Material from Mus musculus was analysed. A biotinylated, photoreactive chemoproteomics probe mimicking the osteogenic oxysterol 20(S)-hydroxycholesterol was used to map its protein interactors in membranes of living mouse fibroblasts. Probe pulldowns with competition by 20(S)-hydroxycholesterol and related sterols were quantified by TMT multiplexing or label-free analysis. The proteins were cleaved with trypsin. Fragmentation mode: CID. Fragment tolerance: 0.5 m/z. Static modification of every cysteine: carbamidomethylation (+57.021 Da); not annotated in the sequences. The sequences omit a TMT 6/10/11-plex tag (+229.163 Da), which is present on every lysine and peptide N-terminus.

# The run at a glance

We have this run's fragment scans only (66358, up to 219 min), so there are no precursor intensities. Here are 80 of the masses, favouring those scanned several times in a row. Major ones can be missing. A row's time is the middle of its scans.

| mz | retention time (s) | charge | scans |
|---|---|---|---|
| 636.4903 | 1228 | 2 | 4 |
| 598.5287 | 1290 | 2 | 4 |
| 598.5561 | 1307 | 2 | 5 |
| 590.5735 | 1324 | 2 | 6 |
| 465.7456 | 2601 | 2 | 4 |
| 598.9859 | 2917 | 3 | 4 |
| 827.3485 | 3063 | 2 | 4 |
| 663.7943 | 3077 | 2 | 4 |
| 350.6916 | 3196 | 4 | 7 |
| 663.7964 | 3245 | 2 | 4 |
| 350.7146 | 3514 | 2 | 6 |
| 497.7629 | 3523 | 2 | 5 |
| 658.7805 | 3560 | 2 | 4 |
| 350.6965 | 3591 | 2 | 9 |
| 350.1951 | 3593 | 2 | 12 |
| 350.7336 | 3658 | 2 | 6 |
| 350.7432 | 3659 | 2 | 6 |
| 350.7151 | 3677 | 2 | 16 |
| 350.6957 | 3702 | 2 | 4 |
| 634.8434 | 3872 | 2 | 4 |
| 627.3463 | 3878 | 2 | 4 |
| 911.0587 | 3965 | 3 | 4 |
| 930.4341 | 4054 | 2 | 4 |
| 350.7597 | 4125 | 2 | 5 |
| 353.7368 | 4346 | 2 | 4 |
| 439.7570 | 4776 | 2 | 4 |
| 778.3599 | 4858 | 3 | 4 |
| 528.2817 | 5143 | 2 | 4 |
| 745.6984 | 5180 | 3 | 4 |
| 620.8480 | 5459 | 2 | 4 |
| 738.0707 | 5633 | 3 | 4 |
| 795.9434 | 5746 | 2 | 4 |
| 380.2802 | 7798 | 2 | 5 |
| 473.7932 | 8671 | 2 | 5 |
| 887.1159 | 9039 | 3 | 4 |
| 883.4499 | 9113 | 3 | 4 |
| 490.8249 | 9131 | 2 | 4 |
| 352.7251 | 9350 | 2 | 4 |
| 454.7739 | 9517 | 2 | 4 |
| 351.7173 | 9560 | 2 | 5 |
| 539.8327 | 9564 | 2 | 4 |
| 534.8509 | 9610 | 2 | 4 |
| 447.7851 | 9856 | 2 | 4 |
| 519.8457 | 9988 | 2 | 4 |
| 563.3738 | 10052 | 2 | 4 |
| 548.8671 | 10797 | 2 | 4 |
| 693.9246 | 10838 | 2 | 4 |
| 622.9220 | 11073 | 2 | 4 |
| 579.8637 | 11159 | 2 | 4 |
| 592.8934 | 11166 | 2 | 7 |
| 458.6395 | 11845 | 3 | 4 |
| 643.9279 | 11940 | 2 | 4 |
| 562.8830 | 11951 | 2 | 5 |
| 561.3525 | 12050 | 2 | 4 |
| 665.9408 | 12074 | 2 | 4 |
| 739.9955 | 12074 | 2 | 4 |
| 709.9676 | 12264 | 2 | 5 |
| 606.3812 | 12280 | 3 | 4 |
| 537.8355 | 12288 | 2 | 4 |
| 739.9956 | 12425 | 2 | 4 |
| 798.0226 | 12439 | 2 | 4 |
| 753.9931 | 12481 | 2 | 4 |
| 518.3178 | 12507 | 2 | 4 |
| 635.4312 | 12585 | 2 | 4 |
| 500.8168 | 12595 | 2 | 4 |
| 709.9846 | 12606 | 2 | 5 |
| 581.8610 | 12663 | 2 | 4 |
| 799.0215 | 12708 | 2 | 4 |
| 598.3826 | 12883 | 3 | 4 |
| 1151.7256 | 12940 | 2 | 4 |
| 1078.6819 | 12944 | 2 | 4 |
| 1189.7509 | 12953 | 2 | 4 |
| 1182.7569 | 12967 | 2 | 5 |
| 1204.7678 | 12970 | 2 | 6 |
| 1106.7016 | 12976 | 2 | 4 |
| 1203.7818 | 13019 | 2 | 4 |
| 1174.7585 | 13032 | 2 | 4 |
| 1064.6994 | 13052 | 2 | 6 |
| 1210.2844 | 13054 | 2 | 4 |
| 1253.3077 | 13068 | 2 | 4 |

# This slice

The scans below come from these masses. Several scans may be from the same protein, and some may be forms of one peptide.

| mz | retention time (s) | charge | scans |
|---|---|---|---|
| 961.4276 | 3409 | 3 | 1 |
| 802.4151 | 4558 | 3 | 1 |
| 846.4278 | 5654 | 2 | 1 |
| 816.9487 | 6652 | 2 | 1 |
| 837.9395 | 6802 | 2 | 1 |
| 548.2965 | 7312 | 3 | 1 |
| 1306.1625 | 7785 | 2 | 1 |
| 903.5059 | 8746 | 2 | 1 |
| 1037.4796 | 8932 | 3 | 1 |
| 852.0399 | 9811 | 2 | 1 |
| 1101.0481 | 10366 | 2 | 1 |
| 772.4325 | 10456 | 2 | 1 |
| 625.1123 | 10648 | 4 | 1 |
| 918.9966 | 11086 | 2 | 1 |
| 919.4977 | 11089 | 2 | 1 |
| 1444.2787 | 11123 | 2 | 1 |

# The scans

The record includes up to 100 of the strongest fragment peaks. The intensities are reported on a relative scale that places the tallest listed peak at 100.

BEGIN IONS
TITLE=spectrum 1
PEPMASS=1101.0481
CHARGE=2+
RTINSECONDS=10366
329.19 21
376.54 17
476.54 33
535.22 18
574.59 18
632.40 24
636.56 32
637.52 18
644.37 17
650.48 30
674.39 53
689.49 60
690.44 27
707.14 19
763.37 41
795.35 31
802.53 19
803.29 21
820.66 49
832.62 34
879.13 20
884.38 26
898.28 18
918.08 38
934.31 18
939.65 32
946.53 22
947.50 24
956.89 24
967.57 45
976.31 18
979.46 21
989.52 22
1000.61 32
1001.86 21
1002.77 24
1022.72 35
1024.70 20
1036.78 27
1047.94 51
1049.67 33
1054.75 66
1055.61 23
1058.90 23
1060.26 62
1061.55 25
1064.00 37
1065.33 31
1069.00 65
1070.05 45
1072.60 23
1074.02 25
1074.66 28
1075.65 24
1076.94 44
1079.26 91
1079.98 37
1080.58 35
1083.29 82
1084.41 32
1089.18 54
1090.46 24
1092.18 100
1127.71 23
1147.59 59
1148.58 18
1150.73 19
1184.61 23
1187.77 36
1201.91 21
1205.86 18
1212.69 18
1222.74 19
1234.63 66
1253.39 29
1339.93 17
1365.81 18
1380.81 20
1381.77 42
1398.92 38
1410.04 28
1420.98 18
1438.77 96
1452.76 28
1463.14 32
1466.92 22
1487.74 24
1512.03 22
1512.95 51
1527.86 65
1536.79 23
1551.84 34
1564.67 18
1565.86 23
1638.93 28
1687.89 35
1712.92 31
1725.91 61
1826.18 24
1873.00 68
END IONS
Rank 1: VFSSLGFSGTWECPELR, probability 0.99
Protein: Cytochrome P450 20A1 (Cyp20a1, Q8BKE6)
Ions assigned:
* 476.54 = b2
* 574.59 = y9²⁺
* 632.40 = b4-H2O
* 650.48 = b4
* 674.39 = y5
* 802.53 = b6-H2O
* 820.66 = b6
* 939.65 = a7
* 967.57 = b7
* 989.52 = y7
* 1054.75 = b8
* 1055.61 = b8+i
* 1072.60 = y8-H2O
* 1090.46 = y8
* 1092.18 = p-H2O²⁺
* 1147.59 = y9
* 1148.58 = y9+i
* 1212.69 = b10
* 1234.63 = y10
* 1380.81 = b11-H2O
* 1381.77 = y11
* 1398.92 = b11
* 1438.77 = y12
* 1527.86 = b12
* 1551.84 = y13
* 1638.93 = y14
* 1687.89 = b13
* 1725.91 = y15
* 1873.00 = y16

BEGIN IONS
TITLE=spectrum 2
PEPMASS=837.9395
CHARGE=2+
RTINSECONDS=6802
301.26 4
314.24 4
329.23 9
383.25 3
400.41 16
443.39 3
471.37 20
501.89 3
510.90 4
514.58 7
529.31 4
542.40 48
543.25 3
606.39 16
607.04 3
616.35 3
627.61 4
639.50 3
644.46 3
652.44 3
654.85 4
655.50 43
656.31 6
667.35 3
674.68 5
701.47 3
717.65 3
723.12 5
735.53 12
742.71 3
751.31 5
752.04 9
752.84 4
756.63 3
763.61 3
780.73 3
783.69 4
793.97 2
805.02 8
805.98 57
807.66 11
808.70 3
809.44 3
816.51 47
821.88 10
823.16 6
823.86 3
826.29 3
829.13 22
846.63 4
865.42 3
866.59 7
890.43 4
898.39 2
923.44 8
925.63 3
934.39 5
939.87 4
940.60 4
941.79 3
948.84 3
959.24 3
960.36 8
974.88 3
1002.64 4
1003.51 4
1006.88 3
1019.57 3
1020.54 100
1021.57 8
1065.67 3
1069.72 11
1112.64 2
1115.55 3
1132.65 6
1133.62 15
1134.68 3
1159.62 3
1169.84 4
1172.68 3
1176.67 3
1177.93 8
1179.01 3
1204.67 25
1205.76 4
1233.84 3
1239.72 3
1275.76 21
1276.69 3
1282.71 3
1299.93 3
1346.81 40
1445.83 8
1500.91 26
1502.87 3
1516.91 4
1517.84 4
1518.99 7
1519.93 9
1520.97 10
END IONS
Rank 1: VAAALPGMESTQDR, probability 0.99
Protein: Ras-related protein Rab-6A (Rab6a, P35279)
Ions assigned:
* 301.26 = a1
* 329.23 = b1
* 400.41 = b2
* 443.39 = a3
* 471.37 = b3
* 542.40 = b4
* 543.25 = b4+i
* 606.39 = y5
* 627.61 = a5
* 655.50 = b5
* 656.31 = b5+i
* 735.53 = y6 or b6-NH3
* 829.13 = p-H2O²⁺
* 923.44 = y8
* 940.60 = b8
* 941.79 = b8+i
* 1020.54 = y9
* 1021.57 = y9+i
* 1069.72 = b9
* 1115.55 = y10-H2O
* 1133.62 = y10
* 1134.68 = y10+i
* 1204.67 = y11
* 1205.76 = y11+i
* 1239.72 = b11-H2O
* 1275.76 = y12
* 1276.69 = y12+i
* 1346.81 = y13
* 1500.91 = b13

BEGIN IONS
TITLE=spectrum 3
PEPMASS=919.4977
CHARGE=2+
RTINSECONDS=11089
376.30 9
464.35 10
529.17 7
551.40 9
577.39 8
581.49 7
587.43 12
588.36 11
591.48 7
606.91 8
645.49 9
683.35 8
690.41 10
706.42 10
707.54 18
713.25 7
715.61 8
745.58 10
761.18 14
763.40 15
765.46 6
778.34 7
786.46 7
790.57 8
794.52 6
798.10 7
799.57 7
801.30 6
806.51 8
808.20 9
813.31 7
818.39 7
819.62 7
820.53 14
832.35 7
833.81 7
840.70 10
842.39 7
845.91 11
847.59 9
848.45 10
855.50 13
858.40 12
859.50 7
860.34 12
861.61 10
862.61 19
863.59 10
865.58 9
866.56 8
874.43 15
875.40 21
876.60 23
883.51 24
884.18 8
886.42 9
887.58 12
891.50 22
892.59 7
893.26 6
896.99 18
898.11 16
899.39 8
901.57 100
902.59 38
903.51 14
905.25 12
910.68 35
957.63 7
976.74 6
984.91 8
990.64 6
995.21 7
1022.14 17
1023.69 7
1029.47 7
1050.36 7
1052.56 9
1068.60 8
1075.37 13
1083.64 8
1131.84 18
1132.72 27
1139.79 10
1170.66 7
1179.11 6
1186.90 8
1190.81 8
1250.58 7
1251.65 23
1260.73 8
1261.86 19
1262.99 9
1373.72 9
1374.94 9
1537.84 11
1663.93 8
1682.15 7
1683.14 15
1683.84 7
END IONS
Rank 1: AYLEGVCVEWLLR isolated at M+1, probability 0.70
Protein: H-2K-s (H2-K1, Q64272), if the peptide is right
Ions assigned:
* 464.35 = b2
* 577.39 = b3
* 587.43 = y4
* 706.42 = b4
* 745.58 = b5-H2O
* 763.40 = b5
* 862.61 = b6
* 863.59 = b6+i
* 957.63 = y7-H2O
* 1131.84 = y9
* 1250.58 = b9
* 1260.73 = y10
* 1373.72 = y11

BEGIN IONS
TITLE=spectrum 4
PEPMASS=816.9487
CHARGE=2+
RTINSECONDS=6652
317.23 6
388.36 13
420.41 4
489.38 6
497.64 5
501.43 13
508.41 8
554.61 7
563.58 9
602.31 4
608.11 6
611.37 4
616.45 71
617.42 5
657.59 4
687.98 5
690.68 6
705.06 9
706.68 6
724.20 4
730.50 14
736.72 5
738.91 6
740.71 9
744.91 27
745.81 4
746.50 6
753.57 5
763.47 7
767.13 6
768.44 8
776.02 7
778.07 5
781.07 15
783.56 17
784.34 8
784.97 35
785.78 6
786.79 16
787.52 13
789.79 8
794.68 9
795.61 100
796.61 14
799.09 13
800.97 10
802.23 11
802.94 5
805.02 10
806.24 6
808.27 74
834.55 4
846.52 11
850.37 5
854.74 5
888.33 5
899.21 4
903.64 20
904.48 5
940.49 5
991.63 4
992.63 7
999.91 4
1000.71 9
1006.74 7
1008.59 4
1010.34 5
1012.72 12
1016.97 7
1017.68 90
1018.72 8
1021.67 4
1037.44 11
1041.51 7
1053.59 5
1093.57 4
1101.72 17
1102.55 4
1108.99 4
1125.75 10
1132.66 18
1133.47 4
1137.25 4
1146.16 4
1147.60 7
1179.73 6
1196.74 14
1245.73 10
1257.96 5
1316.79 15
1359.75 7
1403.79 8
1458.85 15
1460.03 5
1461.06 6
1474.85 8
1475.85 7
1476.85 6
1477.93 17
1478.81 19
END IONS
Rank 1: SALDNGPQIAYVR, probability 0.99
Protein: E3 ubiquitin-protein ligase Itchy (Itch, Q8C863)
Ions assigned:
* 317.23 = b1
* 388.36 = b2
* 420.41 = y3-NH3
* 501.43 = b3
* 508.41 = y4
* 616.45 = b4
* 617.42 = b4+i
* 730.50 = b5
* 787.52 = b6
* 808.27 = p-H2O²⁺
* 846.52 = y7
* 903.64 = y8
* 904.48 = y8+i
* 1000.71 = y9-NH3
* 1012.72 = b8
* 1017.68 = y9
* 1018.72 = y9+i
* 1125.75 = b9
* 1132.66 = y10
* 1133.47 = y10+i
* 1179.73 = b10-NH3
* 1196.74 = b10
* 1245.73 = y11
* 1316.79 = y12
* 1359.75 = b11
* 1458.85 = b12
* 1460.03 = b12+i

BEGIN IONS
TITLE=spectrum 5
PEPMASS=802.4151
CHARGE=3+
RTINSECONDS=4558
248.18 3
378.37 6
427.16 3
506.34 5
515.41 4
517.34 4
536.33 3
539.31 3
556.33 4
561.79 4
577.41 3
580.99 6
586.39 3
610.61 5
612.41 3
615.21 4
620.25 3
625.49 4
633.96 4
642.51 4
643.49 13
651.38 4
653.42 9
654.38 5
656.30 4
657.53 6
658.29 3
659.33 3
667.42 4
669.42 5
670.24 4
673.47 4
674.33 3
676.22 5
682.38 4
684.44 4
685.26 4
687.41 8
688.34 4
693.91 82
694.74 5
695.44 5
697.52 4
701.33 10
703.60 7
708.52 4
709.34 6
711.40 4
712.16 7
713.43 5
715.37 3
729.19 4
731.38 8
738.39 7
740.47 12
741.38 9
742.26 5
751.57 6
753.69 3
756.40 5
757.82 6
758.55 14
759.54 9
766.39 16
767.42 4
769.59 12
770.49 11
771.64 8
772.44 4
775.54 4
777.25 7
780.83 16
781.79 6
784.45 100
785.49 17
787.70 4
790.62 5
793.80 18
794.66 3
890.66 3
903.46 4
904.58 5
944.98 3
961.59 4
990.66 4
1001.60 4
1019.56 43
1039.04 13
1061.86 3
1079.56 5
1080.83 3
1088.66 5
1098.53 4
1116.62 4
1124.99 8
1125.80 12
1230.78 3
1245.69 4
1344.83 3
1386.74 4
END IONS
Rank 1: VSTNGSEDPEVAASGENKR, probability 0.98
Protein: E3 ubiquitin-protein ligase Itchy (Itch, Q8C863)
Ions assigned:
* 517.34 = b3
* 580.99 = y9²⁺
* 693.91 = y11²⁺
* 751.57 = y12²⁺
* 758.55 = y4-NH3 or b6-NH3
* 904.58 = b7
* 944.98 = y16²⁺
* 990.66 = y7
* 1019.56 = b8
* 1039.04 = y18²⁺
* 1116.62 = b9
* 1245.69 = b10
* 1386.74 = y11

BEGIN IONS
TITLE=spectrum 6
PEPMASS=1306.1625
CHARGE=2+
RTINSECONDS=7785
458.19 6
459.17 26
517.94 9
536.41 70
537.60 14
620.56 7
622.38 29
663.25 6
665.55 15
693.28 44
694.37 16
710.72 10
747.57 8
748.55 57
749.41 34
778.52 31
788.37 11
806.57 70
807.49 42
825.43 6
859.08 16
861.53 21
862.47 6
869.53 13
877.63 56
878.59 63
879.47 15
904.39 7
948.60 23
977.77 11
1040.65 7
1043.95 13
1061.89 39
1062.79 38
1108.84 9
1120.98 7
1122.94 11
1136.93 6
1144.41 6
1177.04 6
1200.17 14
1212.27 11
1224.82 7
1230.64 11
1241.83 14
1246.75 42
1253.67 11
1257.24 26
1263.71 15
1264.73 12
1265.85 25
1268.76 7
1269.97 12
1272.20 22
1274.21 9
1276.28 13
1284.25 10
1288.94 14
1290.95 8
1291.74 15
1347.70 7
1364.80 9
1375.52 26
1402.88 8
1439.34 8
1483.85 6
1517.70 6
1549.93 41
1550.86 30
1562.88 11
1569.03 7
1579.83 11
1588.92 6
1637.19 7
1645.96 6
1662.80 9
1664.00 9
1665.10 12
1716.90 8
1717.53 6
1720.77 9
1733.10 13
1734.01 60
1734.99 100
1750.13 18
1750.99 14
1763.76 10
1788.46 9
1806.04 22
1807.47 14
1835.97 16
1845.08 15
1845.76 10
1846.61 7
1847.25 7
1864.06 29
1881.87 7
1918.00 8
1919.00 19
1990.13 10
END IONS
Rank 1: GGDYALAPGSQTSDLSLPDCK isolated at M+1, probability 0.99
Protein: H-2K-s (H2-K1, Q64272)
Ions assigned:
* 536.41 = y2
* 537.60 = y2+i
* 622.38 = b4
* 665.55 = a5
* 693.28 = b5
* 694.37 = b5+i
* 748.55 = y4
* 749.41 = y4+i
* 778.52 = a6
* 806.57 = b6
* 807.49 = b6+i
* 861.53 = y5
* 862.47 = y5+i
* 877.63 = b7
* 948.60 = y6
* 1061.89 = y7
* 1246.75 = b11
* 1263.71 = y9
* 1264.73 = y9+i
* 1364.80 = y10
* 1549.93 = b14
* 1550.86 = b14+i
* 1562.88 = y12-NH3
* 1579.83 = y12
* 1645.96 = b15-NH3
* 1662.80 = b15
* 1664.00 = b15+i
* 1734.01 = y14
* 1845.08 = b17-H2O
* 1918.00 = y16

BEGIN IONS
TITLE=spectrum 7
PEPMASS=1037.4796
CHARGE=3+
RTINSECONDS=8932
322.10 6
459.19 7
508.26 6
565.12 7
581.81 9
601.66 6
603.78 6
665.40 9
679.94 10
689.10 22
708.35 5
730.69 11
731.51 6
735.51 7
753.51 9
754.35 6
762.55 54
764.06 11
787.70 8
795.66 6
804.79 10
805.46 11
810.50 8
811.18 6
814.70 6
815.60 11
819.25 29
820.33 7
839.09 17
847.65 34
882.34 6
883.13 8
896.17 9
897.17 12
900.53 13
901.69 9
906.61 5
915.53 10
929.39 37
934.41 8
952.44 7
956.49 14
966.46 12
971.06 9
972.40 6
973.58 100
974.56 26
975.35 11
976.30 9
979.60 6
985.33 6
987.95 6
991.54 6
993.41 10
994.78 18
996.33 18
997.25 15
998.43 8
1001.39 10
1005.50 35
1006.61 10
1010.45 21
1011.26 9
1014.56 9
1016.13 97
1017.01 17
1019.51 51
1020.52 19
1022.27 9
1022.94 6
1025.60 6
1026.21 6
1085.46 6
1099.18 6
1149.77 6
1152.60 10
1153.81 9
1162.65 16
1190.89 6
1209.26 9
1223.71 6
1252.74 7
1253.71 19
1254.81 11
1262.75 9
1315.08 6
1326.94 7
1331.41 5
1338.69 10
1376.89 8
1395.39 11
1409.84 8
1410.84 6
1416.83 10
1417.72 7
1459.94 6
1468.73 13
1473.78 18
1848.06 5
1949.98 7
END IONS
Rank 1: no reliable match

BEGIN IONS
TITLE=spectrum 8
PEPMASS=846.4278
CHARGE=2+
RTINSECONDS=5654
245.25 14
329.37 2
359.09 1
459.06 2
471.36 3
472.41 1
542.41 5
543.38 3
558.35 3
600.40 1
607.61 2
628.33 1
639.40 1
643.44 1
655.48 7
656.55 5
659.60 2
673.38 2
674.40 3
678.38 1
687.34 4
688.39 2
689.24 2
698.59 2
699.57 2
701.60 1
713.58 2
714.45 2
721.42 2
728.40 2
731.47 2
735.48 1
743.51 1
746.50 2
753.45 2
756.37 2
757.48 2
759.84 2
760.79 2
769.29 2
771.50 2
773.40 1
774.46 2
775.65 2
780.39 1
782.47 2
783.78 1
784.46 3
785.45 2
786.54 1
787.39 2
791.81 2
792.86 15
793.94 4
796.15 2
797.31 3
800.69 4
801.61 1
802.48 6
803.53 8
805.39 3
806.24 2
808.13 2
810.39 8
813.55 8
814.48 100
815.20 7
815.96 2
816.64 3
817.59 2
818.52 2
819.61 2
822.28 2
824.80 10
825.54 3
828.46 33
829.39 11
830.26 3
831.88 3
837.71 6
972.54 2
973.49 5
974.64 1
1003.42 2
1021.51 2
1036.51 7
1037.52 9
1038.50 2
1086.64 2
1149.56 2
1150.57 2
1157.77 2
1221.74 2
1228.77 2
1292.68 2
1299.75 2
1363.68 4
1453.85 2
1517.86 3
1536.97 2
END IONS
Rank 1: none found

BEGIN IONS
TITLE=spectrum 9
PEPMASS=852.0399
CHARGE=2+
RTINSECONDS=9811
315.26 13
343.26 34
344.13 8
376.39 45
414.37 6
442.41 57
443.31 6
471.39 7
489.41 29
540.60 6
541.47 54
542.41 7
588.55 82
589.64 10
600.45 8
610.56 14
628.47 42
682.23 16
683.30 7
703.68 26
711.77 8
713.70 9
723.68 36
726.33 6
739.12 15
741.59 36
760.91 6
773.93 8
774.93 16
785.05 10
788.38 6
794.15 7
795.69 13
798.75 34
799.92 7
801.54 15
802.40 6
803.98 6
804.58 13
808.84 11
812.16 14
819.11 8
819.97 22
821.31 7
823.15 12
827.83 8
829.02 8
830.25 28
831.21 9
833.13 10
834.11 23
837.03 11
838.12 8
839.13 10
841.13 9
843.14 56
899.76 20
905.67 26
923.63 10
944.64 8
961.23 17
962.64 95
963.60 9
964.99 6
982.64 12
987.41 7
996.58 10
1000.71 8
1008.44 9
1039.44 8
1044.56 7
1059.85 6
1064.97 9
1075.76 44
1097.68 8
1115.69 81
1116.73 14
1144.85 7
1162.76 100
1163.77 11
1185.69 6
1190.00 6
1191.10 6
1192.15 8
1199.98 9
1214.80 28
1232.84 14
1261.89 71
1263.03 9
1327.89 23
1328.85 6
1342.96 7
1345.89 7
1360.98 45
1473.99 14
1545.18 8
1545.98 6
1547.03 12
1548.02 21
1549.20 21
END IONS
Rank 1: LVVSLGTTDVLK, probability 0.99
Protein: Cytochrome P450 20A1 (Cyp20a1, Q8BKE6)
Ions assigned:
* 315.26 = a1
* 343.26 = b1
* 376.39 = y1
* 414.37 = a2
* 442.41 = b2
* 443.31 = b2+i
* 471.39 = y2-H2O
* 489.41 = y2
* 541.47 = b3
* 542.41 = b3+i
* 588.55 = y3
* 589.64 = y3+i
* 600.45 = a4
* 610.56 = b4-H2O
* 628.47 = b4
* 703.68 = y4
* 741.59 = b5
* 798.75 = b6
* 799.92 = b6+i
* 804.58 = y5
* 843.14 = p-H2O²⁺
* 899.76 = b7
* 905.67 = y6
* 944.64 = y7-H2O
* 962.64 = y7
* 963.60 = y7+i
* 982.64 = b8-H2O
* 1000.71 = b8
* 1075.76 = y8
* 1097.68 = b9-H2O
* 1115.69 = b9
* 1116.73 = b9+i
* 1144.85 = y9-H2O
* 1162.76 = y9
* 1163.77 = y9+i
* 1214.80 = b10
* 1261.89 = y10
* 1263.03 = y10+i
* 1327.89 = b11
* 1328.85 = b11+i
* 1342.96 = y11-H2O
* 1360.98 = y11

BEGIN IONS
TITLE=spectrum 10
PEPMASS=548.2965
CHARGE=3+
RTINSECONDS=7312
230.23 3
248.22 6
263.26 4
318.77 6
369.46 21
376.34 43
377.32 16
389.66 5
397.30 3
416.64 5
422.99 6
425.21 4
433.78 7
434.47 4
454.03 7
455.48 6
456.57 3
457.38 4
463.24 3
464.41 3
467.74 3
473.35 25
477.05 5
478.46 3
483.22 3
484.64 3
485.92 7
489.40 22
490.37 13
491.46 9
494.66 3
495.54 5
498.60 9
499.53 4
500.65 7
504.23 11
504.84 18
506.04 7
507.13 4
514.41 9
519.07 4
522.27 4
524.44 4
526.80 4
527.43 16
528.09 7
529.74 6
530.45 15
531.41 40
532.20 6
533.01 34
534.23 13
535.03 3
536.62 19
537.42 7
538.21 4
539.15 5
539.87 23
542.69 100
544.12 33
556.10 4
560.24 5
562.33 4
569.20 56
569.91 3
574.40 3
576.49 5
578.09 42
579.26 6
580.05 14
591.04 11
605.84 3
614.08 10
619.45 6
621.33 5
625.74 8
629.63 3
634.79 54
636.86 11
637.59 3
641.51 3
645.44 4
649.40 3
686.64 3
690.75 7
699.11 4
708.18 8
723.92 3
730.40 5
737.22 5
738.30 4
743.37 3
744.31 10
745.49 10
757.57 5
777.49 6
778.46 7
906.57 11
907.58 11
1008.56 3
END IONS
Rank 1: TSDPFETM[Oxidation]LK, probability 0.99
Protein: Cytochrome P450 20A1 (Cyp20a1, Q8BKE6)
Ions assigned:
* 369.46 = y4²⁺
* 376.34 = y1
* 489.40 = y2
* 504.23 = b7²⁺
* 542.69 = p-H2O³⁺
* 569.20 = b8-H2O²⁺
* 578.09 = b8²⁺
* 634.79 = b9²⁺
* 777.49 = b5
* 906.57 = b6

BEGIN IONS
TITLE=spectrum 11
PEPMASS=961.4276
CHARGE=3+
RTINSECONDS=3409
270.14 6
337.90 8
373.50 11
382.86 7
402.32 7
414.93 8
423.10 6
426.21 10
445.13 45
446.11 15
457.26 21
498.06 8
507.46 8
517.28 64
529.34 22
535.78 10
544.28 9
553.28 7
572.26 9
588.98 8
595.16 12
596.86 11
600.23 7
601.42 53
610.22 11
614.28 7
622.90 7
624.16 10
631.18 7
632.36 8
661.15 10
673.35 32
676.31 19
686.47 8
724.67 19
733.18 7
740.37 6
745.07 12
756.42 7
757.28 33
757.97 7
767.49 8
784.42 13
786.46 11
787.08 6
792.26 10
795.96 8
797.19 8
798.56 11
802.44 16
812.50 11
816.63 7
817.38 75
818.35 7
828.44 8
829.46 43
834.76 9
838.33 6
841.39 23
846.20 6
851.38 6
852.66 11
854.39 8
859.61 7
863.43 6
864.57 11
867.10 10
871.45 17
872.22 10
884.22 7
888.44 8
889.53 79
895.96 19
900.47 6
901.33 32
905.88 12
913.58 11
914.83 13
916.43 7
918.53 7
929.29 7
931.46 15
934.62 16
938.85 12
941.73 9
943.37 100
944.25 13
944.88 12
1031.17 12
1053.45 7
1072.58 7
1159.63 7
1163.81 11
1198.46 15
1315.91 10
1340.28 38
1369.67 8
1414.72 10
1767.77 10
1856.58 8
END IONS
Rank 1: no reliable match

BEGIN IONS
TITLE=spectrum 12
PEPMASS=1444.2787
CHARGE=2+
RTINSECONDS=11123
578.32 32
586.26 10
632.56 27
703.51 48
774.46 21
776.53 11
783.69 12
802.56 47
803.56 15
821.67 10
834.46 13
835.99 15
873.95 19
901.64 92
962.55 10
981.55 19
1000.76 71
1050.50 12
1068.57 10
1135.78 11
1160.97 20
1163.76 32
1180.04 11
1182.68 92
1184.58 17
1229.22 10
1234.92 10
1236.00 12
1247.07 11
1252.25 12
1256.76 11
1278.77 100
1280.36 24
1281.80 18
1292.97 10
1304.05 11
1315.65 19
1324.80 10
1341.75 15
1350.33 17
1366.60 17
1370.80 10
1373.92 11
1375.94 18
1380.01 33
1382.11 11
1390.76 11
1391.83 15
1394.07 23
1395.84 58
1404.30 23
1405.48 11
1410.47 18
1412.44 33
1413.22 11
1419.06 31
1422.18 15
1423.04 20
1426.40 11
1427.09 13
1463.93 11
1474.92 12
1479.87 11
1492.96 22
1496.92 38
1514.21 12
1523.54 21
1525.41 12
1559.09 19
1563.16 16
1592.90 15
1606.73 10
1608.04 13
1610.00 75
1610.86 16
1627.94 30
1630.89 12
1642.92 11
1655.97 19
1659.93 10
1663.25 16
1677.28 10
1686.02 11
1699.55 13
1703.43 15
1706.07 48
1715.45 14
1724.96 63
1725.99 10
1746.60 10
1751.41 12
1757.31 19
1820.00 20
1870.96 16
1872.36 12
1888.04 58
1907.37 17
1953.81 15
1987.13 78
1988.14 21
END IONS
Rank 1: DSTVAVVVYDITNVNSFQQTTK, probability 0.99
Protein: Ras-related protein Rab-6A (Rab6a, P35279)
Ions assigned:
* 578.32 = y3
* 632.56 = b4
* 703.51 = b5
* 802.56 = b6
* 803.56 = b6+i
* 834.46 = y5
* 901.64 = b7
* 981.55 = y6
* 1000.76 = b8
* 1068.57 = y7
* 1135.78 = a9
* 1163.76 = b9
* 1182.68 = y8
* 1278.77 = b10
* 1281.80 = y9
* 1373.92 = b11-H2O
* 1391.83 = b11
* 1395.84 = y10
* 1474.92 = b12-H2O
* 1479.87 = y11-NH3
* 1492.96 = b12
* 1496.92 = y11
* 1610.00 = y12
* 1610.86 = y12+i
* 1706.07 = b14
* 1724.96 = y13
* 1725.99 = y13+i
* 1820.00 = b15
* 1888.04 = y14
* 1987.13 = y15
* 1988.14 = y15+i

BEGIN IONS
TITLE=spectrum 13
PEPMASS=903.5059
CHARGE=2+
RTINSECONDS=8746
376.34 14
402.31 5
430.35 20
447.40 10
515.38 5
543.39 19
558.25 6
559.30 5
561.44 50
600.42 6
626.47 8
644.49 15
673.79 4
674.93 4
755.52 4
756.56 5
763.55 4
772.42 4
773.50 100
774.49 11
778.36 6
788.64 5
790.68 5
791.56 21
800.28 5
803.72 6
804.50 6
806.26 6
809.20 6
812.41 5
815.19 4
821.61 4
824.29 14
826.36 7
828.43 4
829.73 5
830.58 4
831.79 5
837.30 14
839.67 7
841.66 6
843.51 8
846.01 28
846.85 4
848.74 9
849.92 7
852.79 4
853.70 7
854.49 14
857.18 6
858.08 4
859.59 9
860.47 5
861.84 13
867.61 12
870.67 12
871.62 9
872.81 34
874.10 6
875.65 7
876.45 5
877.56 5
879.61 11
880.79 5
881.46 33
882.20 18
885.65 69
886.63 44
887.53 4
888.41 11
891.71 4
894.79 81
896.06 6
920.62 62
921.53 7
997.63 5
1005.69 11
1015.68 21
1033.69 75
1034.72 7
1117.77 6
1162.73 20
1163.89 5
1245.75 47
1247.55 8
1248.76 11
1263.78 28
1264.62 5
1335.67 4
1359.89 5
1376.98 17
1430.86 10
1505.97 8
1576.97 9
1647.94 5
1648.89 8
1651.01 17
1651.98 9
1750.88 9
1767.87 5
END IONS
Rank 1: AELTFELPDNAK, probability 0.99
Protein: Transmembrane emp24 domain-containing protein 3 (Tmed3, Q78IS1)
Ions assigned:
* 376.34 = y1
* 402.31 = a2
* 430.35 = b2
* 447.40 = y2
* 515.38 = a3
* 543.39 = b3
* 561.44 = y3
* 626.47 = b4-H2O
* 644.49 = b4
* 755.52 = y5-H2O
* 756.56 = y5-NH3
* 763.55 = a5
* 773.50 = y5
* 774.49 = y5+i
* 791.56 = b5
* 886.63 = y6
* 887.53 = y6+i
* 894.79 = p-H2O²⁺
* 920.62 = b6
* 921.53 = b6+i
* 997.63 = y7-H2O
* 1005.69 = a7
* 1015.68 = y7
* 1033.69 = b7
* 1034.72 = b7+i
* 1162.73 = y8
* 1163.89 = y8+i
* 1245.75 = b9
* 1263.78 = y9
* 1264.62 = y9+i
* 1376.98 = y10
* 1430.86 = b11
* 1505.97 = y11

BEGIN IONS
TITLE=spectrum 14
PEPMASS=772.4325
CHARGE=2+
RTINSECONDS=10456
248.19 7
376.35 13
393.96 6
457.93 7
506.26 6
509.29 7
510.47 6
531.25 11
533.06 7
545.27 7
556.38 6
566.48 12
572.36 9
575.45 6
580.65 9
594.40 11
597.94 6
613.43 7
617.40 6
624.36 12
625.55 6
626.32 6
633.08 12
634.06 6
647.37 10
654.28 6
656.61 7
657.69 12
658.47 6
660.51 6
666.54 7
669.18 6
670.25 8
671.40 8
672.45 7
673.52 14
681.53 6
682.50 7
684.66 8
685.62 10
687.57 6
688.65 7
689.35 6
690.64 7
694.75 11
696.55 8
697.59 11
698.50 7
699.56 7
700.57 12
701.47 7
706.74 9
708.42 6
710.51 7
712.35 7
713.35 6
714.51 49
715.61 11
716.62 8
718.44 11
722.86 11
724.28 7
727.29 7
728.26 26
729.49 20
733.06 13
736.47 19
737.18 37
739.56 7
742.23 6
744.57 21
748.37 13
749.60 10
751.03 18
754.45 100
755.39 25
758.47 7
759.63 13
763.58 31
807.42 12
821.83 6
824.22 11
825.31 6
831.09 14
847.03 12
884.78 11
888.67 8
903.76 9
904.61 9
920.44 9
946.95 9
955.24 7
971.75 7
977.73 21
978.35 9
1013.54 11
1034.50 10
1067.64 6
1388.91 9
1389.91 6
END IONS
Rank 1: WDEFIFTK, probability 0.90
Protein: Tetraspanin-14 (Tspan14, Q8QZY6)
Ions assigned:
* 376.35 = y1
* 531.25 = b2
* 624.36 = y3
* 660.51 = b3
* 737.18 = y4
* 763.58 = p-H2O²⁺
* 807.42 = b4
* 884.78 = y5
* 920.44 = b5
* 1013.54 = y6
* 1067.64 = b6

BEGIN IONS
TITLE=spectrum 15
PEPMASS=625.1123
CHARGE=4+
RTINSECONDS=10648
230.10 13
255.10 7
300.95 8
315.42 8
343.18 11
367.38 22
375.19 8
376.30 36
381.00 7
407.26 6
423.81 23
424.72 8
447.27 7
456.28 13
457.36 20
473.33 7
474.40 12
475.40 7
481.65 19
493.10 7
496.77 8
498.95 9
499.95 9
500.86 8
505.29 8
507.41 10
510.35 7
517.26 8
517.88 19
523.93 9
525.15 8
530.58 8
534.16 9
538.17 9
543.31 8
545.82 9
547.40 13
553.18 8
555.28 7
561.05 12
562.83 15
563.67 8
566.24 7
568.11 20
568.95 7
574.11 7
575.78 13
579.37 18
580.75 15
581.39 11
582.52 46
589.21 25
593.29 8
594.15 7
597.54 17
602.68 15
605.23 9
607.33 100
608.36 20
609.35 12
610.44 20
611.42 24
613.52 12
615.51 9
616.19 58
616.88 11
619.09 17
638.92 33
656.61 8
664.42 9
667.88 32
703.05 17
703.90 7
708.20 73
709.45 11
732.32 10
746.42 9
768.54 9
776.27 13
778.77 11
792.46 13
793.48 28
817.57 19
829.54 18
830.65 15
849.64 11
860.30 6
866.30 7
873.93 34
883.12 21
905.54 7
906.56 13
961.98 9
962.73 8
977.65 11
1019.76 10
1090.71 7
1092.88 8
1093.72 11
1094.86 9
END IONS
Rank 1: QYQEALMQLESTLKK, probability 0.99
Protein: Cytochrome P450 20A1 (Cyp20a1, Q8BKE6)
Ions assigned:
* 376.30 = y1
* 547.40 = b7²⁺
* 582.52 = y6²⁺
* 638.92 = y7²⁺
* 667.88 = b9²⁺
* 703.05 = y8²⁺
* 732.32 = b10²⁺
* 768.54 = y9²⁺
* 873.93 = b13-H2O²⁺
* 883.12 = b13²⁺

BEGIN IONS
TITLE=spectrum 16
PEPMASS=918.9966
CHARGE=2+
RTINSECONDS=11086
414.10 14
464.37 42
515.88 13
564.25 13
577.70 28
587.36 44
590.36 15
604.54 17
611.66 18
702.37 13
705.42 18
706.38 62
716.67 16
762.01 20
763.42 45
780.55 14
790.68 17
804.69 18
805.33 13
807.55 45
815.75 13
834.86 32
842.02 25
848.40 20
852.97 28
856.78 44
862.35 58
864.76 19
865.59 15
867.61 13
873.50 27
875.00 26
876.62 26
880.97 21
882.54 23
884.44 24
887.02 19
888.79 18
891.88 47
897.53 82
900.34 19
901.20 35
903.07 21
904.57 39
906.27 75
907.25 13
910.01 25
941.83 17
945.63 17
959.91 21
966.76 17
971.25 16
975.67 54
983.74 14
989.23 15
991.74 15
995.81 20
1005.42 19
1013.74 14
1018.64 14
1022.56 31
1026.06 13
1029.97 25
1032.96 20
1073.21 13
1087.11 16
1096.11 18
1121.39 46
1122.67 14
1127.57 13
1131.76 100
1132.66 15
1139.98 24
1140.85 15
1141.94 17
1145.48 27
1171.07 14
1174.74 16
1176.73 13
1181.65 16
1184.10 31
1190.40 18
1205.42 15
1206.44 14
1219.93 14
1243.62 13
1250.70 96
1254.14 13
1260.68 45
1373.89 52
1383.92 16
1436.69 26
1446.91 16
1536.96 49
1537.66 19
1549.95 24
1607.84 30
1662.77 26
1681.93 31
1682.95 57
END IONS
Rank 1: AYLEGVCVEWLLR, probability 0.99
Protein: H-2K-s (H2-K1, Q64272)
Ions assigned:
* 464.37 = b2
* 587.36 = y4
* 706.38 = b4
* 763.42 = b5
* 862.35 = b6
* 910.01 = p-H2O²⁺
* 975.67 = y7
* 1022.56 = b7
* 1121.39 = b8
* 1131.76 = y9
* 1132.66 = y9+i
* 1243.62 = y10-NH3
* 1250.70 = b9
* 1260.68 = y10
* 1373.89 = y11
* 1436.69 = b10
* 1536.96 = y12
* 1549.95 = b11
* 1662.77 = b12

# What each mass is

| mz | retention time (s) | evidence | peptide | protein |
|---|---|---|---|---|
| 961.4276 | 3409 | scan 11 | unknown | - |
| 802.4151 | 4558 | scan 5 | VSTNGSEDPEVAASGENKR | Itch |
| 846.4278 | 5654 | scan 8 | unknown | - |
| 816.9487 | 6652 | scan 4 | SALDNGPQIAYVR | Itch |
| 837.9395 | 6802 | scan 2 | VAAALPGMESTQDR | Rab6a |
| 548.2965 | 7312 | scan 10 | TSDPFETM[Oxidation]LK | Cyp20a1 |
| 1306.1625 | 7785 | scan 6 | GGDYALAPGSQTSDLSLPDCK isolated at M+1 | H2-K1 |
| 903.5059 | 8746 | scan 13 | AELTFELPDNAK | Tmed3 |
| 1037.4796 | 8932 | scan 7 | unknown | - |
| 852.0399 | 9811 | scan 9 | LVVSLGTTDVLK | Cyp20a1 |
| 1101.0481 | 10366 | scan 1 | VFSSLGFSGTWECPELR | Cyp20a1 |
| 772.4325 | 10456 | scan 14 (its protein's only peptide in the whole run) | WDEFIFTK | Tspan14 (rests on one peptide) |
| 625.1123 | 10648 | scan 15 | QYQEALMQLESTLKK | Cyp20a1 |
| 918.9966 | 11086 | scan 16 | AYLEGVCVEWLLR | H2-K1 |
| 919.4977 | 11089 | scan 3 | AYLEGVCVEWLLR isolated at M+1 (uncertain) | H2-K1, if the peptide is right |
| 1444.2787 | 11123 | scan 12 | DSTVAVVVYDITNVNSFQQTTK | Rab6a |

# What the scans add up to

- Scans 1, 9, 10 and 15: 4 peptides of Cytochrome P450 20A1 (Cyp20a1, Q8BKE6). These scans cover residues 77-88, 96-105, 223-237 and 397-413 of its 462 residues.
- Scans 2 and 12: 2 peptides of Ras-related protein Rab-6A (Rab6a, P35279). These scans cover residues 85-106 and 170-183 of its 208 residues.
- Scans 4 and 5: 2 peptides of E3 ubiquitin-protein ligase Itchy (Itch, Q8C863). These scans cover residues 175-193 and 475-487 of its 864 residues.
- Scans 6 and 16: 2 peptides of H-2K-s (H2-K1, Q64272). These scans cover residues 179-191 and 338-358 of its 368 residues. Scan 3 may belong here too.